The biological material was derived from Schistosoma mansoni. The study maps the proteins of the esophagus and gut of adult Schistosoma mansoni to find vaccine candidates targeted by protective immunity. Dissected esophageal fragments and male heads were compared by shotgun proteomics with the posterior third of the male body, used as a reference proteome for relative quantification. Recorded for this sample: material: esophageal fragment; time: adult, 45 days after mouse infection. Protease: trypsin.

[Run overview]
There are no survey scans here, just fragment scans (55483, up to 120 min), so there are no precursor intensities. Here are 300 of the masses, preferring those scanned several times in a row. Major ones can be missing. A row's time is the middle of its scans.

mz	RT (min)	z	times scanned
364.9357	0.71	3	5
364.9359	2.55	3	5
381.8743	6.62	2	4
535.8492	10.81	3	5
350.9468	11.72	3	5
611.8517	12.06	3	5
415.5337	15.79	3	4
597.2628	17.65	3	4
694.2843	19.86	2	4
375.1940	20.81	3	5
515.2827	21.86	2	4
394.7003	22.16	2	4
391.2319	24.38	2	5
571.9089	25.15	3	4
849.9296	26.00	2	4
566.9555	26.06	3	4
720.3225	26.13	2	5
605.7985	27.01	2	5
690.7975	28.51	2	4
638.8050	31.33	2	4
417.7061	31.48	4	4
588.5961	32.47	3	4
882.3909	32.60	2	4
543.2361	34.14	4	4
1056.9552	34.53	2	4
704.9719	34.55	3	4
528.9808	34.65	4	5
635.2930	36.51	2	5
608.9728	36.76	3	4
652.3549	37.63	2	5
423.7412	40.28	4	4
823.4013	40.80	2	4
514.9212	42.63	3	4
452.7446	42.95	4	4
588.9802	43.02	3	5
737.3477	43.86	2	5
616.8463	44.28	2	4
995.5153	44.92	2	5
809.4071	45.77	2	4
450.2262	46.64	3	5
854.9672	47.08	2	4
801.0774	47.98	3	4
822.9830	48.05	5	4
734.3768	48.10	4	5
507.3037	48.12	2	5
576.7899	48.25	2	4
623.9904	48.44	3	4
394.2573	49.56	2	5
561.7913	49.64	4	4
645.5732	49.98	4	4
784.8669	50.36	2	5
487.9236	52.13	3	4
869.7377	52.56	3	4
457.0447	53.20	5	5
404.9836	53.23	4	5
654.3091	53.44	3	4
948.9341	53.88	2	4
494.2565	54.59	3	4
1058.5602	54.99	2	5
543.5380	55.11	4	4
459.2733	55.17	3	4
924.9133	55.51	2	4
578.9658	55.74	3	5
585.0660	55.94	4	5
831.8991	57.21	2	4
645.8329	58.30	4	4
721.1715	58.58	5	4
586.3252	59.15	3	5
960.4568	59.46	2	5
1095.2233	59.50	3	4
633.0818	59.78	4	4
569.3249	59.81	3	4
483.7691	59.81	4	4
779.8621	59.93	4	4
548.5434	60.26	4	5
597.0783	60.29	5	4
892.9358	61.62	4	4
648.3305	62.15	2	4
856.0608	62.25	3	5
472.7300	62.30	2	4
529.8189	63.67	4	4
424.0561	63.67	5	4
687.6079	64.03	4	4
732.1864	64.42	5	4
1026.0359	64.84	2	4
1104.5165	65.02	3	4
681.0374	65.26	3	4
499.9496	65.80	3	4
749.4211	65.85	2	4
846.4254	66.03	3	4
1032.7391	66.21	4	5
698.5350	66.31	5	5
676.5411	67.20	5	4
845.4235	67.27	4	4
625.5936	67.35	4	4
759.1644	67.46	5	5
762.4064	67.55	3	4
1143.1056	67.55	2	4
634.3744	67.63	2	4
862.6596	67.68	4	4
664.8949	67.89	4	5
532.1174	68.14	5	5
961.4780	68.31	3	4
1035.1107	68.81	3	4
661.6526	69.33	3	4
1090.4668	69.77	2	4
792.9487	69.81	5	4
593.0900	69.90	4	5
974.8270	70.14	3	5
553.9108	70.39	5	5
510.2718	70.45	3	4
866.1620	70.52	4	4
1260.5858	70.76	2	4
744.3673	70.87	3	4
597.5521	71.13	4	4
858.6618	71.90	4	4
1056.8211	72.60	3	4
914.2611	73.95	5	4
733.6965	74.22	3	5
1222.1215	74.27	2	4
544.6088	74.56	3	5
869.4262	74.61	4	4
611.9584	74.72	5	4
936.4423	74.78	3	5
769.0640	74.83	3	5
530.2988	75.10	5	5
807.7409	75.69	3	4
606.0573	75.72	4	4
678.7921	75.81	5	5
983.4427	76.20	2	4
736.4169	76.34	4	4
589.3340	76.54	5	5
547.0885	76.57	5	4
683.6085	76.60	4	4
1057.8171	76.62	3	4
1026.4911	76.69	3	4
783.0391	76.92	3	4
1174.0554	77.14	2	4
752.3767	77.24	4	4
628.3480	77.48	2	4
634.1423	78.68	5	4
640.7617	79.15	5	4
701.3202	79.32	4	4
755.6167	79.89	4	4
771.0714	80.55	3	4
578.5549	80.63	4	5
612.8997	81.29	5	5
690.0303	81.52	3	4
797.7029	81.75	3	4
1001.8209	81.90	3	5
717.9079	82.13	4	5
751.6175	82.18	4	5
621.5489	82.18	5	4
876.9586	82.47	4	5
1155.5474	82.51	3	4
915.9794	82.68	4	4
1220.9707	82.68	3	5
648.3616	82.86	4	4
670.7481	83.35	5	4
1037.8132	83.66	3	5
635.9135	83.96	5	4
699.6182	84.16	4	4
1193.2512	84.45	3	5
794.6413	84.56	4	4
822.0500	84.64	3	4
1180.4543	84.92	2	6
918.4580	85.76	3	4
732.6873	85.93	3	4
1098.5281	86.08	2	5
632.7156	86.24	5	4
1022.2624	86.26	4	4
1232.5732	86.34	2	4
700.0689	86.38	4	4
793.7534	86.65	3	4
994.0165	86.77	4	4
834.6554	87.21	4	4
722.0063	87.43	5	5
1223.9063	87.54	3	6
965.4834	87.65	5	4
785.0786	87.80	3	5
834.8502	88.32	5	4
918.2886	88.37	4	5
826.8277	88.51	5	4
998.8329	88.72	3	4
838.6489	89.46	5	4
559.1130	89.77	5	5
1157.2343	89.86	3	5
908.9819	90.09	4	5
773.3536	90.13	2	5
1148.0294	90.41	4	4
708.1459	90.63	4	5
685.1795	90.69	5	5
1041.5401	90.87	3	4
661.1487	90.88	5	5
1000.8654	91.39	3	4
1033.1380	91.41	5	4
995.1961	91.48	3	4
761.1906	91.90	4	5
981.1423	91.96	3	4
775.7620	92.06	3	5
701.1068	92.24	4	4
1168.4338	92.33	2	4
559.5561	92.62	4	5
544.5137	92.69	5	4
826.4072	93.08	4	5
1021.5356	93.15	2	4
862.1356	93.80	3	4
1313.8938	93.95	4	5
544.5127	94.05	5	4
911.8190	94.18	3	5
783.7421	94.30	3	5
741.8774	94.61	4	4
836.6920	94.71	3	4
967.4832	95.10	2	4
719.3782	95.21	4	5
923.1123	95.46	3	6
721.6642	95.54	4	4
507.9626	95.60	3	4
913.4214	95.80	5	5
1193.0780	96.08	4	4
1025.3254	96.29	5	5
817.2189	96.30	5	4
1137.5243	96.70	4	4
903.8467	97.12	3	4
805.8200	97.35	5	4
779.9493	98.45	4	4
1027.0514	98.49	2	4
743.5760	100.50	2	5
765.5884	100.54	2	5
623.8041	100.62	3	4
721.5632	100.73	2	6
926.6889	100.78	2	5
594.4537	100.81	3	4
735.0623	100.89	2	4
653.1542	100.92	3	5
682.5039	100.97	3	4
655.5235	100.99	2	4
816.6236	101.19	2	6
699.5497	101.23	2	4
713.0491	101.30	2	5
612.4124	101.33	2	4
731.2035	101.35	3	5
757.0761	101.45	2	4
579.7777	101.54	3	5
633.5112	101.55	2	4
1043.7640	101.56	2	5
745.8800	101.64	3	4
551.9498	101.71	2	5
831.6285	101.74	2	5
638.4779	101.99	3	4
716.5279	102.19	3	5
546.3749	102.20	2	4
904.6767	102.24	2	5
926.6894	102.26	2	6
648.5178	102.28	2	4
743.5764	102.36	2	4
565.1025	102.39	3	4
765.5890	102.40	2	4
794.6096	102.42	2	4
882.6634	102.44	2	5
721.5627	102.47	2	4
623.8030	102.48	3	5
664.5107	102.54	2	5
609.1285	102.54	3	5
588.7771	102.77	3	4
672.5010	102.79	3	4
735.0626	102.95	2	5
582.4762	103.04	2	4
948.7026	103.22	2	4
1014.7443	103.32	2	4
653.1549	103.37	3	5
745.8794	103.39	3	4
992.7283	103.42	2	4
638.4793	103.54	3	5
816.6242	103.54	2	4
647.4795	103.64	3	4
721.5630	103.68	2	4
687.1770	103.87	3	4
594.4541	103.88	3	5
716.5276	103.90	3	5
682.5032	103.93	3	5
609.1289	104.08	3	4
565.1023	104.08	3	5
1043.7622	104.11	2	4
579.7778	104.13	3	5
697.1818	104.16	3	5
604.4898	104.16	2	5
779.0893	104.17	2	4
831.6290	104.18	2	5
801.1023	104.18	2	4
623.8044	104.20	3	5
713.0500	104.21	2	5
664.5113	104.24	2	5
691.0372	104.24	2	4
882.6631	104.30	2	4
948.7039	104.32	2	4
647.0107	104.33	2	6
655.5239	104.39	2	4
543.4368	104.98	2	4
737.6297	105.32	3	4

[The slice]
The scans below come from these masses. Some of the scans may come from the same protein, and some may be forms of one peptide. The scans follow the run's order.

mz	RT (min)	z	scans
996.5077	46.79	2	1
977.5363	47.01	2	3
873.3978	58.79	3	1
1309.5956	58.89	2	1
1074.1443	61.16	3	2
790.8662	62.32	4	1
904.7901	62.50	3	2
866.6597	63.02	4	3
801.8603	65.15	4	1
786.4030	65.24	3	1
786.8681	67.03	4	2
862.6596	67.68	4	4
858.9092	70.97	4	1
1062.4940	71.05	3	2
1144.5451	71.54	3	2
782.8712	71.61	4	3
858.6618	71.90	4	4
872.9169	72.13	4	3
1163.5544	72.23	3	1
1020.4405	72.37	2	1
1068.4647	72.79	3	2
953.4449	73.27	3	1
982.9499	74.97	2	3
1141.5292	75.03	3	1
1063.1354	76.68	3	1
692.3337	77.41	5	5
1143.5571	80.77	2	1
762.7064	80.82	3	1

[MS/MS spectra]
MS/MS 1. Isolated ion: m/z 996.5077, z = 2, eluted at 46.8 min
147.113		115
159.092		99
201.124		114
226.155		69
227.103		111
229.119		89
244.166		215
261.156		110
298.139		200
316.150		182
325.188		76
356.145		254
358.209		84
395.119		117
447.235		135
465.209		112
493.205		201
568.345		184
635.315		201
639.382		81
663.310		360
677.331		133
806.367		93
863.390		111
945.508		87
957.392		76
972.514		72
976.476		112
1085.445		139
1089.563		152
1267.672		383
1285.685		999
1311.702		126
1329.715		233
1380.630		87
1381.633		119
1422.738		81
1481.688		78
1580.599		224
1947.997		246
Ion assignments: 147.113: y1+; 226.155: y2-H2O+; 244.166: y2+; 298.139: internal APE; 325.188: internal PLN; 356.145: internal PEE; 358.209: y3+; 493.205: internal PEEH; 568.345: y5+; 635.315: a6+; 639.382: y6+; 663.310: b6+; 806.367: y7+; 972.514: b9+; 1311.702: y12-H2O+; 1329.715: y12+
Peptide matches:
* VAPEEHPVLLTEAPLNPK plus a calcium ion in place of two protons (+37.947 Da), site not determined 40%
* something unlisted 60%
Protein: Actin-2 (P53471), if the peptide is right

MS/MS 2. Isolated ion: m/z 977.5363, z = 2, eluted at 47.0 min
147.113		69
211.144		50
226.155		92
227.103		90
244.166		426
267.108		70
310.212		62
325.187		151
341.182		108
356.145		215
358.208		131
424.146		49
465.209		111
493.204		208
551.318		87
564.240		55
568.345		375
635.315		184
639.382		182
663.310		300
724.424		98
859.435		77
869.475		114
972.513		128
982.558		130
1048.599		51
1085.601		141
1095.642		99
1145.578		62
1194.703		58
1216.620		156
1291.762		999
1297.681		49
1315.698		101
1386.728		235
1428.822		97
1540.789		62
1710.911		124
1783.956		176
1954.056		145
Ion assignments: 147.113: y1+; 211.144: internal PL; 226.155: y2-H2O+; 227.103: internal PE; 244.166: y2+; 267.108: internal EH; 310.212: internal PVL; 325.187: internal PLN; 341.182: y3-NH3+; 356.145: internal PEE; 358.208: y3+; 493.204: internal PEEH; 551.318: y5-NH3+; 568.345: y5+; 635.315: a6+; 639.382: y6+; 663.310: b6+; 859.435: b8+; 869.475: y8+; 972.513: b9+; 982.558: y9+; 1085.601: b10+; 1095.642: y10+; 1194.703: y11+; 1291.762: y12+; 1297.681: b12-H2O+; 1315.698: b12+; 1386.728: b13+; 1428.822: y13+; 1710.911: b16+; 1783.956: y16+; 1954.056: precursor+
Peptide matches:
* VAPEEHPVLLTEAPLNPK 99%
Protein: Actin-2 (P53471)

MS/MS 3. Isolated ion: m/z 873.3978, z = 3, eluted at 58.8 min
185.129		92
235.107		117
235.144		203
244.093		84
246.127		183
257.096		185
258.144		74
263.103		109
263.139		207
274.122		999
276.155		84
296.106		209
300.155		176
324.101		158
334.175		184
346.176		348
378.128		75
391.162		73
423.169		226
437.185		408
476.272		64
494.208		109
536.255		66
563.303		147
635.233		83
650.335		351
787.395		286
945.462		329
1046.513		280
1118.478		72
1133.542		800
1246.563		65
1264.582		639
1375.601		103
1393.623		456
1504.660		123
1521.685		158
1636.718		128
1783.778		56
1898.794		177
Ion assignments: 185.129: internal AL; 235.107: internal DF-CO; 235.144: internal YV-CO; 244.093: internal DQ; 246.127: a2+; 258.144: y2-H2O+; 263.103: internal DF; 263.139: internal YV; 274.122: b2+; 276.155: y2+; 296.106: internal C[+57.0215]Y-CO; 300.155: internal ALD; 324.101: internal C[+57.0215]Y; 334.175: internal YVA; 378.128: internal DFD; 391.162: internal FDQ; 423.169: internal C[+57.0215]YV; 437.185: b3+; 476.272: y4+; 494.208: internal C[+57.0215]YVA; 536.255: b4+; 563.303: y5+; 650.335: y6+; 787.395: y7+; 945.462: y9+; 1046.513: y10+; 1133.542: y11+; 1246.563: y12-H2O+; 1264.582: y12+; 1393.623: y13+; 1504.660: y14-NH3+; 1521.685: y14+; 1636.718: y15+; 1783.778: y16+; 1898.794: y17+
Peptide matches:
* LC[+57.0215]YVALDFDQEMSTASHSSSLEK 99%
Protein: a variant or close relative of Actin-2 (P53471)

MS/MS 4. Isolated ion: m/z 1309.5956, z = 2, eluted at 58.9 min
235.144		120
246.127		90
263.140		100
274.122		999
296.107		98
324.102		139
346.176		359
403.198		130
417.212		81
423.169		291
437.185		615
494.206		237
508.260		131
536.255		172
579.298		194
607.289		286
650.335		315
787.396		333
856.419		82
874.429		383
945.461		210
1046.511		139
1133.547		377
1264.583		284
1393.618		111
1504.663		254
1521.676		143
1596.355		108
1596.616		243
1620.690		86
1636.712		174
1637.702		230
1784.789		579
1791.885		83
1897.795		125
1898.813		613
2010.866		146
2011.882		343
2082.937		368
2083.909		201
Same neutral mass as scan 3, in a different charge state and at about the same time. Shared peaks include scan 3's y9+, y10+, y11+, y12+, y13+, y14+, y15+ and y17+.
Ion assignments: 235.144: internal YV-CO; 246.127: a2+; 263.140: internal YV; 274.122: b2+; 296.107: internal C[+57.0215]Y-CO; 324.102: internal C[+57.0215]Y; 423.169: internal C[+57.0215]YV; 437.185: b3+; 494.206: internal C[+57.0215]YVA; 508.260: a4+; 536.255: b4+; 579.298: a5+; 607.289: b5+; 650.335: y6+; 787.396: y7+; 856.419: y8-H2O+; 874.429: y8+; 945.461: y9+; 1046.511: y10+; 1133.547: y11+; 1264.583: y12+; 1393.618: y13+; 1504.663: y14-NH3+; 1521.676: y14+; 1636.712: y15+; 1637.702: y15+ iso1; 1898.813: y17+; 2011.882: y18+; 2082.937: y19+
Peptide matches:
* LC[+57.0215]YVALDFDQEMSTASHSSSLEK 99%
Protein: a variant or close relative of Actin-2 (P53471)

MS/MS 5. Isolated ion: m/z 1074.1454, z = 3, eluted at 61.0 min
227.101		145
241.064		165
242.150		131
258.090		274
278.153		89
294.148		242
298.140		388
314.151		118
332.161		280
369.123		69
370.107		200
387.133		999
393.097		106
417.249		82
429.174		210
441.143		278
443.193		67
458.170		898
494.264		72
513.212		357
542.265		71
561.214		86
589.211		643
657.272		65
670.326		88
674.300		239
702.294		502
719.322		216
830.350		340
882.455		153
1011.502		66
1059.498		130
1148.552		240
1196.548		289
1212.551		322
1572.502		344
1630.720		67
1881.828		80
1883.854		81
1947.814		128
Ion assignments: 227.101: internal PE; 242.150: internal LQ; 258.090: b2+; 294.148: y2+; 298.140: internal PEA; 314.151: internal PSF-H2O; 332.161: internal PSF; 369.123: b3-H2O+; 387.133: b3+; 458.170: b4+; 494.264: y4+; 542.265: internal PEAML; 561.214: a5+; 589.211: b5+; 670.326: internal PEAMLQ; 674.300: a6+; 702.294: b6+; 830.350: b7+; 882.455: y8-CH4SO+; 1011.502: y9-CH4SO+; 1148.552: y10-CH4SO+; 1212.551: y10+
Peptide matches:
* C[+57.0215]PEAMLQPSFLGMEC[+57.0215]SGIHETTYSSIM[+15.9949]K 55%
* C[+57.0215]PEAMLQPSFLGM[+15.9949]EC[+57.0215]SGIHETTYSSIMK 35%
The peaks do not settle the modification site.
Protein: a variant or close relative of Actin-2 (P53471)

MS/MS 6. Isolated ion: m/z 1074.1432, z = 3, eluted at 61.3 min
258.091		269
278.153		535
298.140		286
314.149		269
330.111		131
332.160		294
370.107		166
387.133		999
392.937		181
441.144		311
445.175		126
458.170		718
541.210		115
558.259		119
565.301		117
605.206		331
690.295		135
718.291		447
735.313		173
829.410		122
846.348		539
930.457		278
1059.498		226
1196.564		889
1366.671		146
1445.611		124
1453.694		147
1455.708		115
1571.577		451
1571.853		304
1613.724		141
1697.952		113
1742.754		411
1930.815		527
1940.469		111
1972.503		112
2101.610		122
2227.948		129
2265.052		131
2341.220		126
Ion assignments: 258.091: b2+; 278.153: y2+; 298.140: internal PEA; 314.149: internal PSF-H2O; 332.160: internal PSF; 387.133: b3+; 445.175: internal PEAM[+15.9949]; 458.170: b4+; 541.210: b5-CH4SO+; 558.259: internal PEAM[+15.9949]L; 565.301: y5+; 605.206: b5+; 690.295: a6+; 718.291: b6+; 829.410: y7+; 846.348: b7+; 930.457: y8+; 1059.498: y9+; 1196.564: y10+; 1366.671: y12+; 1453.694: y13+; 1613.724: y14+; 1742.754: y15+; 1930.815: y17+
Peptide matches:
* C[+57.0215]PEAM[+15.9949]LQPSFLGMEC[+57.0215]SGIHETTYSSIMK 99%
Protein: a variant or close relative of Actin-2 (P53471)

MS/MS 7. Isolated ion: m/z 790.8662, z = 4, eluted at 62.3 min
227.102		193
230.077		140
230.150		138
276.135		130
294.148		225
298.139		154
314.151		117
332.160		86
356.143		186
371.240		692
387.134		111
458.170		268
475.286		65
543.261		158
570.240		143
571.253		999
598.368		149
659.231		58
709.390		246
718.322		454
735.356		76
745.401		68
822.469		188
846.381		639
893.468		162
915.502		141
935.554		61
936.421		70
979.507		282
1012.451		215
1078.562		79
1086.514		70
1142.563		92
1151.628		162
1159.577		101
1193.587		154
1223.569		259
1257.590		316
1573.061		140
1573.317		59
Ion assignments: 227.102: internal PE; 230.150: y2-CH4SO+; 276.135: y2-H2O+; 294.148: y2+; 298.139: internal PEA; 314.151: internal PSF-H2O; 332.160: internal PSF; 387.134: b3+; 458.170: b4+; 543.261: a5+; 571.253: b5+; 718.322: b6+; 846.381: b7+; 893.468: y8-CH4SO+; 1012.451: b9-H2O+; 1086.514: y9+; 1159.577: y10-CH4SO+; 1223.569: y10+
Peptide matches:
* C[+57.0215]PEALFQPSFLGM[+15.9949]ESAGVHETTFNSIM[+15.9949]K 90%
Protein: Actin-2 (P53471)
Probably mixed in: ENSVDTLLAYSQLK (2+, m/z 790.91): 475.286: y4+; 709.390: y6+; 822.469: y7+; 935.554: y8+; 1151.628: y10+

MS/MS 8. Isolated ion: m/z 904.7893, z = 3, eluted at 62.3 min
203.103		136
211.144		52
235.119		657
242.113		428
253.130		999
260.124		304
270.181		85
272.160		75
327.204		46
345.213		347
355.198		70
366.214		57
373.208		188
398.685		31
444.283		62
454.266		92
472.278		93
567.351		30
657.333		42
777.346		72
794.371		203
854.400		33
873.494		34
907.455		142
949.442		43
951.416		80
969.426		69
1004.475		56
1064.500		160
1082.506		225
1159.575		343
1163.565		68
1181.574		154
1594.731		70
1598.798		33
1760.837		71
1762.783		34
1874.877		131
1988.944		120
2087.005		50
Ion assignments: 203.103: b2+; 211.144: internal PI; 235.119: y2-H2O+; 242.113: b3-H2O+; 253.130: y2+; 260.124: b3+; 270.181: internal GIV; 272.160: internal TGI; 345.213: a4+; 355.198: b4-H2O+; 366.214: y3+; 373.208: b4+; 444.283: a5+; 454.266: b5-H2O+; 472.278: b5+; 567.351: b6-H2O+; 657.333: y6+; 949.442: y8+; 1064.500: y20++; 1159.575: y10+
Peptide matches:
* TTGIVLDSGDGVTHTVPIYEGYALPH 90%
Protein: Actin-2 (P53471)

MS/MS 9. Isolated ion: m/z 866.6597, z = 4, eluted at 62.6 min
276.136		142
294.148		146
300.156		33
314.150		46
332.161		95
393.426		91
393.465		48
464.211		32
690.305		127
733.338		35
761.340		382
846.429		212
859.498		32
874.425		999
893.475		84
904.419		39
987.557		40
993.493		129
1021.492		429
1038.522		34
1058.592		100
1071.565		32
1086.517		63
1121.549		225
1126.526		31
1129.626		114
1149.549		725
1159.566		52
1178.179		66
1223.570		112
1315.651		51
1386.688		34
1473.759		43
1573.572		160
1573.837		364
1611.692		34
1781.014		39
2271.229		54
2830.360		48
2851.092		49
Compared with scan 7, the neutral mass is about 303.17 Da heavier. Shared peaks include scan 7's y2+, y9+ and y10+. Shifted by that mass: that scan's b3+ to 690.305 (b5+ here), b4+ to 761.340 (b6+ here), b5+ to 874.425 (b7+ here), b6+ to 1021.492 (b8+ here), b7+ to 1149.549 (b9+ here).
Ion assignments: 276.136: y2-H2O+; 294.148: y2+; 314.150: internal PSF-H2O; 332.161: internal PSF; 464.211: b3+; 690.305: b5+; 761.340: b6+; 846.429: a7+; 874.425: b7+; 893.475: y8-CH4SO+; 993.493: a8+; 1021.492: b8+; 1086.517: y9+; 1121.549: a9+; 1149.549: b9+; 1223.570: y10+
Peptide matches:
* FRC[+57.0215]PEALFQPSFLGM[+15.9949]ESAGVHETTFNSIM[+15.9949]K 90%
Protein: Actin-2 (P53471)

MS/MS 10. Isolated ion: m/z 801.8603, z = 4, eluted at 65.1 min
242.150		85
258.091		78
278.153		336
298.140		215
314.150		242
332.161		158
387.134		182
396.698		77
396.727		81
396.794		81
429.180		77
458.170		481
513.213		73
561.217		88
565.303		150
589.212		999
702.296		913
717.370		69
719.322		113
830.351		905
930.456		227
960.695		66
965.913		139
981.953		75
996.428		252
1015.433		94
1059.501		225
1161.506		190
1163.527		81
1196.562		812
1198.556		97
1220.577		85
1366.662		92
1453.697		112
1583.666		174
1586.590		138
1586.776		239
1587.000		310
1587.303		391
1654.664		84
Against scan 6, this peptide measures about 16.00 Da lighter. The peaks in common include scan 6's b4+, y2+, y5+, y8+, y9+, y10+, y12+ and y13+. Moved by the same mass: scan 6's b5+ to 589.212, b6+ to 702.296, b7+ to 830.351.
Ion assignments: 242.150: internal LQ; 258.091: b2+; 278.153: y2+; 298.140: internal PEA; 314.150: internal PSF-H2O; 332.161: internal PSF; 387.134: b3+; 429.180: internal PEAM; 458.170: b4+; 561.217: a5+; 565.303: y5+; 589.212: b5+; 702.296: b6+; 830.351: b7+; 930.456: y8+; 965.913: y17++; 996.428: b9-H2O+; 1059.501: y9+; 1161.506: b10+; 1196.562: y10+; 1366.662: y12+; 1453.697: y13+
Peptide matches:
* C[+57.0215]PEAMLQPSFLGMEC[+57.0215]SGIHETTYSSIMK 99%
Protein: a variant or close relative of Actin-2 (P53471)

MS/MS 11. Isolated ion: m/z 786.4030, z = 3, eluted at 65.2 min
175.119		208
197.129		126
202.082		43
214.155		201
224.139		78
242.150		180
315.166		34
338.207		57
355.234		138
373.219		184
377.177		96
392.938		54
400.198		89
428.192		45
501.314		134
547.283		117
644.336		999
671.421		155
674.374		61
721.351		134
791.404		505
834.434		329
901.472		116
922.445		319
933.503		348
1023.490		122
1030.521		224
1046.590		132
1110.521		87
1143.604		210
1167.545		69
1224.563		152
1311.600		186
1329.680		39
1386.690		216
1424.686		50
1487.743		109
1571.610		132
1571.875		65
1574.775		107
Ion assignments: 175.119: y1+; 202.082: internal SN; 315.166: internal SNI; 377.177: y3+; 547.283: y5+; 644.336: y6+; 721.351: b6+; 791.404: y7+; 834.434: b7+; 922.445: y8+; 933.503: b8+; 1023.490: y9+; 1046.590: b9+; 1110.521: y10+; 1167.545: y11+; 1224.563: y12+; 1311.600: y13+; 1424.686: y14+
Peptide matches:
* KDLYSNIVLSGGSTMFPGISDR 90%
Protein: a variant or close relative of Actin-2 (P53471)

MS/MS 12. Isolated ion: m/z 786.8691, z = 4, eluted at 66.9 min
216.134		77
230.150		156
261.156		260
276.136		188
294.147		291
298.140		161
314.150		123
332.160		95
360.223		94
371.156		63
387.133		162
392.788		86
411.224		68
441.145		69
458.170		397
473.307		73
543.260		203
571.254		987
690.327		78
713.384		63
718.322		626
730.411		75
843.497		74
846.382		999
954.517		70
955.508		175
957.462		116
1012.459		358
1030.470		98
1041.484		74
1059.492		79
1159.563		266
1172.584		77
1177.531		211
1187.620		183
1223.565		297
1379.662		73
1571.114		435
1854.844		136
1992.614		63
Relative to scan 7, the neutral mass is about 15.99 Da lighter. Shared peaks include scan 7's b3+, b4+, b5+, b6+, b7+, y2+ and y10+.
Ion assignments: 230.150: y2-CH4SO+; 276.136: y2-H2O+; 294.147: y2+; 298.140: internal PEA; 314.150: internal PSF-H2O; 332.160: internal PSF; 387.133: b3+; 411.224: internal PEAL; 458.170: b4+; 543.260: a5+; 571.254: b5+; 690.327: y12++; 718.322: b6+; 846.382: b7+; 957.462: y8+; 1012.459: b9-H2O+; 1030.470: b9+; 1177.531: b10+; 1223.565: y10+; 1379.662: y12+; 1854.844: y17+
Peptide matches:
* C[+57.0215]PEALFQPSFLGMESAGVHETTFNSIM[+15.9949]K 90%
Protein: Actin-2 (P53471)

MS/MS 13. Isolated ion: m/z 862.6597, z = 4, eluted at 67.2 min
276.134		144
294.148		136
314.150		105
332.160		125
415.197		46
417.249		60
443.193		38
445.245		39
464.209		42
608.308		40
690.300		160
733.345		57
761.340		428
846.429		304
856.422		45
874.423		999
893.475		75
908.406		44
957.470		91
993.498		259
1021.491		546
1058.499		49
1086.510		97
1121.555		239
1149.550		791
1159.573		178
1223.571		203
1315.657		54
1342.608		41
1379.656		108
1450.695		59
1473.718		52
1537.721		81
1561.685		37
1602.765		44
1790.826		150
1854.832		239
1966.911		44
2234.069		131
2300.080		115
Relative to scan 9, this peptide measures about 16.00 Da lighter. Shared peaks include scan 9's b5+, b6+, b7+, b8+, b9+, y2+, y9+ and y10+.
Ion assignments: 276.134: internal FQ; 294.148: y2+; 314.150: internal PSF-H2O; 332.160: internal PSF; 445.245: internal PSFL; 464.209: b3+; 608.308: y5+; 690.300: b5+; 733.345: a6+; 761.340: b6+; 846.429: a7+; 856.422: y7+; 874.423: b7+; 893.475: y8-CH4SO+; 957.470: y8+; 993.498: a8+; 1021.491: b8+; 1086.510: y9+; 1121.555: a9+; 1149.550: b9+; 1159.573: y10-CH4SO+; 1223.571: y10+; 1315.657: y12-CH4SO+; 1379.656: y12+; 1450.695: y13+; 1537.721: y14+; 1602.765: y15-CH4SO+; 1790.826: y17-CH4SO+; 1854.832: y17+
Peptide matches:
* FRC[+57.0215]PEALFQPSFLGMESAGVHETTFNSIM[+15.9949]K 99%
Protein: Actin-2 (P53471)

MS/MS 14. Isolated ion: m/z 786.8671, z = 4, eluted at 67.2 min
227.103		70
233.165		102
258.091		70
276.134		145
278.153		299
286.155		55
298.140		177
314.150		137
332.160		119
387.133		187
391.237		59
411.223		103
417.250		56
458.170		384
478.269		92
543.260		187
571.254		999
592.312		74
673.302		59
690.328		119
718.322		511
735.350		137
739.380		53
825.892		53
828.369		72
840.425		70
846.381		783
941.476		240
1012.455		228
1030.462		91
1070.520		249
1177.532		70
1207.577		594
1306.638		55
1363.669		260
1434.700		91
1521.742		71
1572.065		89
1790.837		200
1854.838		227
Same precursor as scan 12 and at about the same time. A modification may sit on another residue here, which would move the fragments between the two sites. The peaks in common include that scan's b3+, b4+, b5+, b6+, b7+, b9+, b10+ and y17+.
Ion assignments: 227.103: internal PE; 258.091: b2+; 276.134: internal FQ; 278.153: y2+; 298.140: internal PEA; 314.150: internal PSF-H2O; 332.160: internal PSF; 387.133: b3+; 391.237: y3+; 411.223: internal PEAL; 458.170: b4+; 478.269: y4+; 543.260: a5+; 571.254: b5+; 592.312: y5+; 690.328: a6+; 718.322: b6+; 739.380: y6+; 825.892: y15++; 828.369: b7-H2O+; 840.425: y7+; 846.381: b7+; 941.476: y8+; 1012.455: b9-H2O+; 1030.462: b9+; 1070.520: y9+; 1177.532: b10+; 1207.577: y10+; 1306.638: y11+; 1363.669: y12+; 1434.700: y13+; 1521.742: y14+; 1790.837: y17-CH4SO+; 1854.838: y17+
Peptide matches:
* C[+57.0215]PEALFQPSFLGM[+15.9949]ESAGVHETTFNSIMK 99%
Protein: Actin-2 (P53471)

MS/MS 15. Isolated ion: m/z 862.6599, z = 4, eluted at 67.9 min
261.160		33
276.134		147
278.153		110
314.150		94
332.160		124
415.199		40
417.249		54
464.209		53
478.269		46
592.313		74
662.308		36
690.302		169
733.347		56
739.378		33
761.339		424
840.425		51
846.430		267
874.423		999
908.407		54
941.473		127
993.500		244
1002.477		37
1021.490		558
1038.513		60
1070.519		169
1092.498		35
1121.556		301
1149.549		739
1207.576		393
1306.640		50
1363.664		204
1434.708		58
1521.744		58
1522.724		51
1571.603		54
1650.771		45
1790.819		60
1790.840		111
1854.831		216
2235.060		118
Same precursor as scan 13. A modification may sit on another residue here, which would move the fragments between the two sites. Recurring here: scan 13's b3+, b5+, b6+, b7+, b8+, b9+ and y17+.
Ion assignments: 261.160: internal LF; 276.134: internal FQ; 278.153: y2+; 314.150: internal PSF-H2O; 332.160: internal PSF; 464.209: b3+; 478.269: y4+; 592.313: y5+; 662.308: a5+; 690.302: b5+; 733.347: a6+; 739.378: y6+; 761.339: b6+; 840.425: y7+; 846.430: a7+; 874.423: b7+; 941.473: y8+; 993.500: a8+; 1021.490: b8+; 1070.519: y9+; 1092.498: y20-H2O++; 1121.556: a9+; 1149.549: b9+; 1207.576: y10+; 1306.640: y11+; 1363.664: y12+; 1434.708: y13+; 1521.744: y14+; 1650.771: y15+; 1790.840: y17-CH4SO+; 1854.831: y17+; 2235.060: y21-CH4SO+
Peptide matches:
* FRC[+57.0215]PEALFQPSFLGM[+15.9949]ESAGVHETTFNSIMK 99%
Protein: Actin-2 (P53471)

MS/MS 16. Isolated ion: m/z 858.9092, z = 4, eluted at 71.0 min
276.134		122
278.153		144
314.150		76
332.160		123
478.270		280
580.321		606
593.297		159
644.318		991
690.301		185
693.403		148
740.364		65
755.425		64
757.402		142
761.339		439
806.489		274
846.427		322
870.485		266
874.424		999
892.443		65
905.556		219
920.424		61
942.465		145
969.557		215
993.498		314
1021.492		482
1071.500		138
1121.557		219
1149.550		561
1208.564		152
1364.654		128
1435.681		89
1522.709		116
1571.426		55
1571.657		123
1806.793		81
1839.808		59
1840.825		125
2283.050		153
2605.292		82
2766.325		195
Relative to scan 13, the neutral mass is about 15.00 Da lighter. The peaks in common include that scan's b5+, b6+, b7+, b8+ and b9+. Shifted by that mass: scan 13's y5+ to 593.297, y8+ to 942.465, y9+ to 1071.500, y10+ to 1208.564, y12+ to 1364.654.
Ion assignments: 276.134: internal FQ; 278.153: y2+; 314.150: internal PSF-H2O; 332.160: internal PSF; 478.270: y4+; 593.297: y5+; 690.301: b5+; 740.364: y6+; 761.339: b6+; 846.427: a7+; 874.424: b7+; 920.424: y17++; 942.465: y8+; 993.498: a8+; 1021.492: b8+; 1071.500: y9+; 1121.557: a9+; 1149.550: b9+; 1208.564: y10+; 1364.654: y12+; 1435.681: y13+; 1522.709: y14+; 1839.808: y17+; 1840.825: y17+ iso1
Peptide matches:
* FRC[+57.0215]PEALFQPSFLGMESAGVHETTFN[+0.9840]SIMK 99%
Protein: Actin-2 (P53471)

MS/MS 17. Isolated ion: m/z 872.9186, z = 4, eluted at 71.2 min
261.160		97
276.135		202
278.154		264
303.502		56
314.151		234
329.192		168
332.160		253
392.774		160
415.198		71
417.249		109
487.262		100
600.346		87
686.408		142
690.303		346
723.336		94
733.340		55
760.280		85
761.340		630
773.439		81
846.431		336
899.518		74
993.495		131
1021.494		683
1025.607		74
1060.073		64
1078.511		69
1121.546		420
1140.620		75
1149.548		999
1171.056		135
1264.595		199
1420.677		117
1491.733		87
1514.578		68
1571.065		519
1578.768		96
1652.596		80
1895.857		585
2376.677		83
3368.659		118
Ion assignments: 261.160: internal LF; 276.135: internal FQ; 278.154: y2+; 314.151: internal PSF-H2O; 332.160: internal PSF; 690.303: b5+; 733.340: a6+; 761.340: b6+; 993.495: a8+; 1021.494: b8+; 1078.511: y19++; 1149.548: b9+; 1264.595: y10+; 1420.677: y12+; 1491.733: y13+; 1578.768: y14+; 1895.857: y17+
Peptide matches:
* FRC[+57.0215]PEALFQPSFLGMESAGVH[+57.0215]ETTFNSIMK 35%
* something unlisted 65%
Protein: Actin-2 (P53471), if the peptide is right

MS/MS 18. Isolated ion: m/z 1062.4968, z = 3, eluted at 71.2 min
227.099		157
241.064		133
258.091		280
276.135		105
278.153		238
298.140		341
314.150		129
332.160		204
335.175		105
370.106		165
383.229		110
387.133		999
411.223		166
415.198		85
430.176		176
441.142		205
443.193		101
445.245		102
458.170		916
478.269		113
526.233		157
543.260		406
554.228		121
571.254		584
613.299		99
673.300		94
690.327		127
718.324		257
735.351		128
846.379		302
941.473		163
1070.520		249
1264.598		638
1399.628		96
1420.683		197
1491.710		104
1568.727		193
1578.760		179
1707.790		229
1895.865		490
Compared with scan 7, this peptide measures about 25.03 Da heavier. Shared peaks include that scan's b3+, b4+, b5+, b6+ and b7+.
Ion assignments: 258.091: b2+; 276.135: internal FQ; 278.153: y2+; 298.140: internal PEA; 314.150: internal PSF-H2O; 332.160: internal PSF; 387.133: b3+; 411.223: internal PEAL; 430.176: a4+; 445.245: internal PSFL; 458.170: b4+; 478.269: y4+; 543.260: a5+; 571.254: b5+; 690.327: a6+; 718.324: b6+; 846.379: b7+; 941.473: y8+; 1070.520: y9+; 1264.598: y10+; 1420.683: y12+; 1578.760: y14+; 1707.790: y15+; 1895.865: y17+
Peptide matches:
* C[+57.0215]PEALFQPSFLGMESAGVH[+57.0215]ETTFNSIMK 75%
* something unlisted 25%
Protein: Actin-2 (P53471), if the peptide is right

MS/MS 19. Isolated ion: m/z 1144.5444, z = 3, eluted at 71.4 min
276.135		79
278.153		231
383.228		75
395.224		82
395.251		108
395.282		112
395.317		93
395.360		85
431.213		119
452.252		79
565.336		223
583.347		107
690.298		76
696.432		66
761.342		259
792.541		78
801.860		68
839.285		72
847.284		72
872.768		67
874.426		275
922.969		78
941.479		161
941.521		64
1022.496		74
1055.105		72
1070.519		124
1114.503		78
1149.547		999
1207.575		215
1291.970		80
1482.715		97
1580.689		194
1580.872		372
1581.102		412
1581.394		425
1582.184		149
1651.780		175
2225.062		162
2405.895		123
Against scan 16, this peptide measures about 1.00 Da lighter. Shared peaks include scan 16's b5+, b6+, b7+, b9+ and y2+. Moved by the same mass: that scan's y8+ to 941.479, y9+ to 1070.519, y10+ to 1207.575.
Ion assignments: 278.153: y2+; 690.298: b5+; 761.342: b6+; 874.426: b7+; 941.479: y8+; 1070.519: y9+; 1149.547: b9+; 1207.575: y10+; 2225.062: b20+
Peptide matches:
* FRC[+57.0215]PEALFQPSFLGMESAGVHETTFNSIMK 90%
Protein: Actin-2 (P53471)

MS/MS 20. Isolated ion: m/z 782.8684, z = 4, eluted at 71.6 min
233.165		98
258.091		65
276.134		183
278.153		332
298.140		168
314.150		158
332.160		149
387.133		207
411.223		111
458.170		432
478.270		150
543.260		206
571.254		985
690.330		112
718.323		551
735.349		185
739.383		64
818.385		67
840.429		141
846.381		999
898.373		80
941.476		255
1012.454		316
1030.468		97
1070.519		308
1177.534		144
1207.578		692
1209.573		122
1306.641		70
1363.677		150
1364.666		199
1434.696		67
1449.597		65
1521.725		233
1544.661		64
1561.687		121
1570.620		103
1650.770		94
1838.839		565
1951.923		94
Compared with scan 14, the neutral mass is about 15.99 Da lighter. Shared peaks include that scan's y7+, y8+, y9+, y10+, y11+, y12+, y13+ and y14+. Shifted by that mass: scan 14's y17+ to 1838.839.
Ion assignments: 258.091: b2+; 276.134: internal FQ; 278.153: y2+; 298.140: internal PEA; 314.150: internal PSF-H2O; 332.160: internal PSF; 387.133: b3+; 411.223: internal PEAL; 458.170: b4+; 478.270: y4+; 543.260: a5+; 571.254: b5+; 690.330: a6+; 718.323: b6+; 739.383: y6+; 818.385: a7+; 840.429: y7+; 846.381: b7+; 941.476: y8+; 1012.454: b9-H2O+; 1030.468: b9+; 1070.519: y9+; 1177.534: b10+; 1207.578: y10+; 1306.641: y11+; 1363.677: y12+; 1434.696: y13+; 1521.725: y14+; 1650.770: y15+; 1838.839: y17+; 1951.923: y18+
Peptide matches:
* C[+57.0215]PEALFQPSFLGMESAGVHETTFNSIMK 98%
Protein: Actin-2 (P53471)

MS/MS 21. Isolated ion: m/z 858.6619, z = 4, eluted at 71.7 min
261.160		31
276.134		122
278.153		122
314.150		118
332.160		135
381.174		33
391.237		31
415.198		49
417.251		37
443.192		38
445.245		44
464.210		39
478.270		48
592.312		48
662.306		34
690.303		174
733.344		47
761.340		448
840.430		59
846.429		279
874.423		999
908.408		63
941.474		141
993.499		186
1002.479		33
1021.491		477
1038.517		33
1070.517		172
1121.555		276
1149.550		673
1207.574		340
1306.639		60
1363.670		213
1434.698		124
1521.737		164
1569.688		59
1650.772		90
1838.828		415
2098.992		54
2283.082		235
The same neutral mass as scan 19, in a different charge state and at about the same time. Recurring here: scan 19's b5+, b6+, b7+, b9+, y2+, y8+, y9+ and y10+.
Ion assignments: 261.160: internal LF; 276.134: internal FQ; 278.153: y2+; 314.150: internal PSF-H2O; 332.160: internal PSF; 381.174: b6++; 391.237: y3+; 445.245: internal PSFL; 464.210: b3+; 478.270: y4+; 592.312: y5+; 662.306: a5+; 690.303: b5+; 733.344: a6+; 761.340: b6+; 840.430: y7+; 846.429: a7+; 874.423: b7+; 941.474: y8+; 993.499: a8+; 1021.491: b8+; 1070.517: y9+; 1121.555: a9+; 1149.550: b9+; 1207.574: y10+; 1306.639: y11+; 1363.670: y12+; 1434.698: y13+; 1521.737: y14+; 1650.772: y15+; 1838.828: y17+; 2098.992: y19+; 2283.082: y21+
Peptide matches:
* FRC[+57.0215]PEALFQPSFLGMESAGVHETTFNSIMK 99%
Protein: Actin-2 (P53471)

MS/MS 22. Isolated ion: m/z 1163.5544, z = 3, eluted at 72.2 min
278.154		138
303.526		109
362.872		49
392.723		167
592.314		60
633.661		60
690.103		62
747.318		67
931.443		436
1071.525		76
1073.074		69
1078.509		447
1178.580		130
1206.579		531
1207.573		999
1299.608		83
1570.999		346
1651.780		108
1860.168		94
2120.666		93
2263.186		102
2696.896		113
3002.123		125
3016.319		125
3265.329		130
Ion assignments: 278.154: y2+; 592.314: y5+; 747.318: b5+; 931.443: b7+; 1078.509: b8+; 1178.580: a9+; 1206.579: b9+; 1207.573: y10+
Peptide matches:
* [+57.0215]-FRC[+57.0215]PEALFQPSFLGMESAGVHETTFNSIMK 35%
* something unlisted 65%
Protein: Actin-2 (P53471), if the peptide is right

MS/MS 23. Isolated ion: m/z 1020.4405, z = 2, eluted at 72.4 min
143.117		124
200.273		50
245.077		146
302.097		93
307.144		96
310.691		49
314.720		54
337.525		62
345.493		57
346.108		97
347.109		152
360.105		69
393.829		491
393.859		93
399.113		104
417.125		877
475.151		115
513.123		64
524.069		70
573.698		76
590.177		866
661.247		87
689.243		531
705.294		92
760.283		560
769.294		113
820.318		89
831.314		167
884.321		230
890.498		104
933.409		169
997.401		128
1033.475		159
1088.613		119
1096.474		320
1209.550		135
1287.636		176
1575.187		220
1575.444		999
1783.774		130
Ion assignments: 245.077: internal DE; 302.097: internal GDE; 307.144: y2+; 346.108: b3+; 360.105: internal DED; 417.125: internal GDED; 475.151: b4+; 590.177: b5+; 661.247: a6+; 689.243: b6+; 705.294: y7-CH4SO+; 760.283: b7+; 769.294: y7+; 820.318: y8-CH4SO+; 831.314: b8+; 884.321: y8+; 933.409: y9-CH4SO+; 997.401: y9+; 1096.474: y10+; 1209.550: y11+; 1287.636: y13-CH4SO+
Peptide matches:
* [+42.0106]-MGDEDVAALVIDNGSGM[+15.9949]C[+57.0215]K 99%
Protein: a variant or close relative of Actin-2 (P53471)

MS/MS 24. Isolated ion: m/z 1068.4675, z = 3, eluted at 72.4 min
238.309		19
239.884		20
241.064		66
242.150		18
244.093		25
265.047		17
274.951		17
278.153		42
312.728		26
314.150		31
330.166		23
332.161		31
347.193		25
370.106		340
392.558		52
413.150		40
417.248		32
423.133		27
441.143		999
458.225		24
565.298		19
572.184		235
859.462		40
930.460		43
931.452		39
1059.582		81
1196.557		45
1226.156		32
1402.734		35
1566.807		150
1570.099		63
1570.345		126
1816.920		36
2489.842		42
Ion assignments: 241.064: b2+; 242.150: internal LQ; 278.153: y2+; 314.150: internal PSF-H2O; 332.161: internal PSF; 370.106: b3+; 413.150: a4+; 423.133: b4-H2O+; 441.143: b4+; 565.298: y5+; 572.184: b5+; 930.460: y8+; 1196.557: y10+
Peptide matches:
* C[+39.9949]PEAMLQPSFLGM[+15.9949]EC[+57.0215]SGIHETTYSSIMK 30%
* C[+39.9949]PEAMLQP[+15.9949]SFLGMEC[+57.0215]SGIHETTYSSIMK 10%
* something unlisted 60%
The peaks do not settle the modification site.
Protein: a variant or close relative of Actin-2 (P53471), if the peptide is right

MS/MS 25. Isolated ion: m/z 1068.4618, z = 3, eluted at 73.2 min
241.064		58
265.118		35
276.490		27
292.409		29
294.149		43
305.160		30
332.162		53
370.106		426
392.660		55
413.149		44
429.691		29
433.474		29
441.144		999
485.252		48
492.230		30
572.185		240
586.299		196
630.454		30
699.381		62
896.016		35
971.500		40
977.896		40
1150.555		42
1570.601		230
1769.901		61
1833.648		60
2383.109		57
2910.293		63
Ion assignments: 241.064: b2+; 265.118: internal TY; 294.149: y2+; 332.162: internal PSF; 370.106: b3+; 413.149: a4+; 441.144: b4+; 572.185: b5+
Peptide matches:
* C[+39.9949]PEAMLQPSFLGMEC[+57.0215]SGIHETTYSSIM[+15.9949]K 35%
* something unlisted 65%
Protein: a variant or close relative of Actin-2 (P53471), if the peptide is right

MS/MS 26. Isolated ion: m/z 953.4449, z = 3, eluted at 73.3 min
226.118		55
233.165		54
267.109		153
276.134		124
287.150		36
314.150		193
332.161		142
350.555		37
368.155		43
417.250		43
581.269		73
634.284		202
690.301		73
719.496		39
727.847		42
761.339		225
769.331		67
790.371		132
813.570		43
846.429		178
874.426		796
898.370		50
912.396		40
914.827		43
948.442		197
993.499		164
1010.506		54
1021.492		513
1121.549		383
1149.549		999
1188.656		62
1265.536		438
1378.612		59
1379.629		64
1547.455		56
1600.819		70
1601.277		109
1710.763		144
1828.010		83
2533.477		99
Relative to scan 19, the neutral mass is about 573.30 Da lighter. The peaks in common include that scan's b5+, b6+, b7+ and b9+. Moved by the same mass: scan 19's y10+ to 634.284 (y5+ here).
Ion assignments: 226.118: internal QP; 267.109: internal HE; 276.134: internal FQ; 287.150: b2-NH3+; 314.150: internal PSF-H2O; 332.161: internal PSF; 368.155: internal HET; 634.284: y5+; 690.301: b5+; 761.339: b6+; 790.371: y7+; 846.429: a7+; 874.426: b7+; 948.442: y9+; 993.499: a8+; 1021.492: b8+; 1121.549: a9+; 1149.549: b9+; 1265.536: y12+
Peptide matches:
* FRC[+57.0215]PEALFQPSFLGMESAGVHETTF 90%
Protein: Actin-2 (P53471)

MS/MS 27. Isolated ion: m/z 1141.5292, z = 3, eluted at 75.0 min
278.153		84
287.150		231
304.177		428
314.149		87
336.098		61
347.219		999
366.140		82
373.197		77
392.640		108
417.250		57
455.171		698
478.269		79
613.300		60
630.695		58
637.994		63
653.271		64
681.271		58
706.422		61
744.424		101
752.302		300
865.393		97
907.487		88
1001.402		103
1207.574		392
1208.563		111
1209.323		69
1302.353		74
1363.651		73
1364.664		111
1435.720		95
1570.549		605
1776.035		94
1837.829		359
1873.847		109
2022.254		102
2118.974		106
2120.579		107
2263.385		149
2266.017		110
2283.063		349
Ion assignments: 278.153: y2+; 287.150: b2-NH3+; 304.177: b2+; 455.171: b3+; 478.269: y4+; 653.271: a5+; 681.271: b5+; 752.302: b6+; 865.393: b7+; 1207.574: y10+; 2283.063: y21+
Peptide matches:
* FRC[+47.9847]PEALFQPSFLGMESAGVHETTFNSIMK 40%
* something unlisted 60%
Protein: Actin-2 (P53471), if the peptide is right

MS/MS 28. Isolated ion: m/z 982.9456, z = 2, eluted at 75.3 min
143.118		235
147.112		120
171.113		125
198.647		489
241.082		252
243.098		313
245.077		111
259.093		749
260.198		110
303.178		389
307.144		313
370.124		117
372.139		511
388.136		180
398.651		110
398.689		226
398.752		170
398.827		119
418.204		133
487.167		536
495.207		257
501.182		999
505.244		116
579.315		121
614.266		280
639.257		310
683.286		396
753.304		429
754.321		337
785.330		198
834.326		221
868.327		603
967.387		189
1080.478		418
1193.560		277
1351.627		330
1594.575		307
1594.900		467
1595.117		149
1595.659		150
Ion assignments: 147.112: y1+; 241.082: internal EE-H2O; 243.098: b2+; 259.093: internal EE; 307.144: y2+; 370.124: internal EEE-H2O; 372.139: b3+; 388.136: internal EEE; 495.207: y4+; 501.182: b4+; 614.266: b5+; 639.257: y6+; 683.286: b6-H2O+; 753.304: y7+; 754.321: b7-H2O+; 868.327: y8+; 1080.478: y10+; 1193.560: y11+; 1351.627: y13+
Peptide matches:
* [+42.0106]-AEEEISALVIDNGSGMC[+57.0215]K 90%
Protein: a variant or close relative of Actin-2 (P53471)

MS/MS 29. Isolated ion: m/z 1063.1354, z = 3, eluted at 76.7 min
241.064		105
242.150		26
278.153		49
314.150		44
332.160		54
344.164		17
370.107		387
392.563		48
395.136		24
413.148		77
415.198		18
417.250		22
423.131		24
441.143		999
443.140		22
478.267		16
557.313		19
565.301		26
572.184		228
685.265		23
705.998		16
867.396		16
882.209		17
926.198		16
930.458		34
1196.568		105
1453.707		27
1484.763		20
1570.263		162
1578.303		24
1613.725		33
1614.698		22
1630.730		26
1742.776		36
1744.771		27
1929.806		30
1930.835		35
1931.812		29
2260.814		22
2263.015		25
Compared with scan 10, this peptide measures about 17.03 Da lighter. Shared peaks include scan 10's y2+, y5+, y8+, y10+ and y13+. Shifted by that mass: scan 10's b2+ to 241.064, b3+ to 370.107, b4+ to 441.143, b5+ to 572.184, b6+ to 685.265.
Ion assignments: 241.064: b2+; 242.150: internal LQ; 278.153: y2+; 314.150: internal PSF-H2O; 332.160: internal PSF; 370.107: b3+; 413.148: a4+; 423.131: b4-H2O+; 441.143: b4+; 478.267: y4+; 565.301: y5+; 572.184: b5+; 685.265: b6+; 930.458: y8+; 1196.568: y10+; 1453.707: y13+; 1613.725: y14+; 1742.776: y15+; 1930.835: y17+
Peptide matches:
* C[+39.9949]PEAMLQPSFLGMEC[+57.0215]SGIHETTYSSIMK 75%
* something unlisted 25%
Protein: a variant or close relative of Actin-2 (P53471), if the peptide is right

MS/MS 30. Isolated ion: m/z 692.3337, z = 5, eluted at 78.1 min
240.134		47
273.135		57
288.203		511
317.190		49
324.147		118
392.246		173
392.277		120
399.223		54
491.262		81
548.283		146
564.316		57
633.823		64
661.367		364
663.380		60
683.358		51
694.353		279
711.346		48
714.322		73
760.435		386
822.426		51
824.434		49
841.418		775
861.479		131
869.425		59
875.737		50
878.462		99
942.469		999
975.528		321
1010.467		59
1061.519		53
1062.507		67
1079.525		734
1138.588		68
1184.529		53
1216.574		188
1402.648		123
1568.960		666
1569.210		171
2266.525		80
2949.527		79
Ion assignments: 288.203: y2+; 324.147: internal WH; 491.262: internal PIE[+14.0157]H; 548.283: internal PIE[+14.0157]HG; 661.367: internal PIE[+14.0157]HGI; 694.353: y5+; 711.346: b6+; 822.426: y12++; 824.434: b7+; 841.418: y6+; 942.469: y7+; 1061.519: y8-H2O+; 1062.507: y8-NH3+; 1079.525: y8+; 1138.588: b10+; 1216.574: y9+
Peptide matches:
* YPIE[+14.0157]HGIVTNWDDMEKIWHHTFYNELR 35%
* something unlisted 65%
Protein: Actin-2 (P53471), if the peptide is right

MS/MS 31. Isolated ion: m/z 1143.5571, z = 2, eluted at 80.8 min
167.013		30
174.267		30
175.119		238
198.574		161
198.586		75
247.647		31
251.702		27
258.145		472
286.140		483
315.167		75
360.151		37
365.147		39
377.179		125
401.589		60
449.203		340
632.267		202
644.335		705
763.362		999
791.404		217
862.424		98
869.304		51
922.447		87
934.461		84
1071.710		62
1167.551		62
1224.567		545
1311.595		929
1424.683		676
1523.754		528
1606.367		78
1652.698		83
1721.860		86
Compared with scan 11, this peptide measures about 71.09 Da lighter. Recurring here: scan 11's y3+, y6+, y7+, y8+, y11+, y12+, y13+ and y14+. Shifted by that mass: scan 11's b7+ to 763.362 (b6+ here), b8+ to 862.424 (b7+ here).
Ion assignments: 175.119: y1+; 258.145: a2+; 286.140: b2+; 315.167: internal SNI; 360.151: y3-NH3+; 365.147: internal YSN; 377.179: y3+; 449.203: b3+; 632.267: b5-H2O+; 644.335: y6+; 763.362: b6+; 791.404: y7+; 862.424: b7+; 922.447: y8+; 1167.551: y11+; 1224.567: y12+; 1311.595: y13+; 1424.683: y14+; 1523.754: y15+
Peptide matches:
* [+57.0215]-DLYSNIVLSGGSTMFPGISDR 70%
* something unlisted 30%
Protein: a variant or close relative of Actin-2 (P53471), if the peptide is right

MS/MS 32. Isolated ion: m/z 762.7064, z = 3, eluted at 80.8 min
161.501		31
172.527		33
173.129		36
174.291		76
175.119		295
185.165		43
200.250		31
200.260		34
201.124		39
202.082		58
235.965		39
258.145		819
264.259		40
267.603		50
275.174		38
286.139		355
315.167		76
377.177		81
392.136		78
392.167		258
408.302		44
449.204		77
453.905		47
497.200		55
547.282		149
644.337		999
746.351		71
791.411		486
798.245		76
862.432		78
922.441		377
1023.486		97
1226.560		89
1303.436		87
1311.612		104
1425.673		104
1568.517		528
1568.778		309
Compared with scan 11, this peptide measures about 71.09 Da lighter. The peaks in common include that scan's y1+, y3+, y5+, y6+, y7+, y8+, y9+ and y13+. Shifted by that mass: scan 11's b8+ to 862.432 (b7+ here).
Ion assignments: 173.129: internal LS-CO; 175.119: y1+; 201.124: internal LS; 202.082: internal SN; 258.145: a2+; 286.139: b2+; 315.167: internal SNI; 377.177: y3+; 449.204: b3+; 547.282: y5+; 644.337: y6+; 791.411: y7+; 862.432: b7+; 922.441: y8+; 1023.486: y9+; 1311.612: y13+
Peptide matches:
* [+57.0215]-DLYSNIVLSGGSTMFPGISDR 65%
* something unlisted 35%
Protein: a variant or close relative of Actin-2 (P53471), if the peptide is right

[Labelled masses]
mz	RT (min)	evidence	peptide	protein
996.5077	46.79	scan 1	VAPEEHPVLLTEAPLNPK plus a calcium ion in place of two protons (+37.947 Da), site not determined (only a guess)	Actin-2 (P53471), if the peptide is right
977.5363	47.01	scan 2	VAPEEHPVLLTEAPLNPK	Actin-2 (P53471)
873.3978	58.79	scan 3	LC[+57.0215]YVALDFDQEMSTASHSSSLEK	a variant or close relative of Actin-2 (P53471)
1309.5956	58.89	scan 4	LC[+57.0215]YVALDFDQEMSTASHSSSLEK	a variant or close relative of Actin-2 (P53471)
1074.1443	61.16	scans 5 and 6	C[+57.0215]PEAM[+15.9949]LQPSFLGMEC[+57.0215]SGIHETTYSSIMK	a variant or close relative of Actin-2 (P53471)
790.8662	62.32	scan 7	C[+57.0215]PEALFQPSFLGM[+15.9949]ESAGVHETTFNSIM[+15.9949]K	Actin-2 (P53471)
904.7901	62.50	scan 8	TTGIVLDSGDGVTHTVPIYEGYALPH	Actin-2 (P53471)
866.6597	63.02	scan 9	FRC[+57.0215]PEALFQPSFLGM[+15.9949]ESAGVHETTFNSIM[+15.9949]K	Actin-2 (P53471)
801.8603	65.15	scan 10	C[+57.0215]PEAMLQPSFLGMEC[+57.0215]SGIHETTYSSIMK	a variant or close relative of Actin-2 (P53471)
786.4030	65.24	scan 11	KDLYSNIVLSGGSTMFPGISDR	a variant or close relative of Actin-2 (P53471)
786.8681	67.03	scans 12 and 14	C[+57.0215]PEALFQPSFLGM[+15.9949]ESAGVHETTFNSIMK	Actin-2 (P53471)
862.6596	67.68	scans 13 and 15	FRC[+57.0215]PEALFQPSFLGMESAGVHETTFNSIM[+15.9949]K	Actin-2 (P53471)
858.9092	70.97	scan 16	FRC[+57.0215]PEALFQPSFLGMESAGVHETTFN[+0.9840]SIMK	Actin-2 (P53471)
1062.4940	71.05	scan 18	C[+57.0215]PEALFQPSFLGMESAGVH[+57.0215]ETTFNSIMK (uncertain)	Actin-2 (P53471), if the peptide is right
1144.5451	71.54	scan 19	FRC[+57.0215]PEALFQPSFLGMESAGVHETTFNSIMK	Actin-2 (P53471)
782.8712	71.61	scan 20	C[+57.0215]PEALFQPSFLGMESAGVHETTFNSIMK	Actin-2 (P53471)
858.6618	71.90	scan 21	FRC[+57.0215]PEALFQPSFLGMESAGVHETTFNSIMK	Actin-2 (P53471)
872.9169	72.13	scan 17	FRC[+57.0215]PEALFQPSFLGMESAGVH[+57.0215]ETTFNSIMK (only a guess)	Actin-2 (P53471), if the peptide is right
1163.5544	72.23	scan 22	[+57.0215]-FRC[+57.0215]PEALFQPSFLGMESAGVHETTFNSIMK (only a guess)	Actin-2 (P53471), if the peptide is right
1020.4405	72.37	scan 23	[+42.0106]-MGDEDVAALVIDNGSGM[+15.9949]C[+57.0215]K	a variant or close relative of Actin-2 (P53471)
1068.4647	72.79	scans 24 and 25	C[+39.9949]PEAMLQPSFLGMEC[+57.0215]SGIHETTYSSIM[+15.9949]K (only a guess)	a variant or close relative of Actin-2 (P53471), if the peptide is right
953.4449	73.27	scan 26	FRC[+57.0215]PEALFQPSFLGMESAGVHETTF	Actin-2 (P53471)
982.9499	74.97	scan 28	[+42.0106]-AEEEISALVIDNGSGMC[+57.0215]K	a variant or close relative of Actin-2 (P53471)
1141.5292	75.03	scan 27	FRC[+47.9847]PEALFQPSFLGMESAGVHETTFNSIMK (only a guess)	Actin-2 (P53471), if the peptide is right
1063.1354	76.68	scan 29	C[+39.9949]PEAMLQPSFLGMEC[+57.0215]SGIHETTYSSIMK (uncertain)	a variant or close relative of Actin-2 (P53471), if the peptide is right
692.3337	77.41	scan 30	YPIE[+14.0157]HGIVTNWDDMEKIWHHTFYNELR (only a guess)	Actin-2 (P53471), if the peptide is right
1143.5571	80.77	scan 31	[+57.0215]-DLYSNIVLSGGSTMFPGISDR (uncertain)	a variant or close relative of Actin-2 (P53471), if the peptide is right
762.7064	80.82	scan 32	[+57.0215]-DLYSNIVLSGGSTMFPGISDR (uncertain)	a variant or close relative of Actin-2 (P53471), if the peptide is right

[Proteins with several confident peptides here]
- Scans 2, 3, 4, 5, 6, 7, 8, 9, 10, 11, 12, 13, 14, 15, 16, 19, 20, 21, 23, 26 and 28: 10 peptides of Actin-2 (P53471) or of its close relatives. Scans 1, 17, 18, 22, 24, 25, 27, 29, 30, 31 and 32 may belong here too.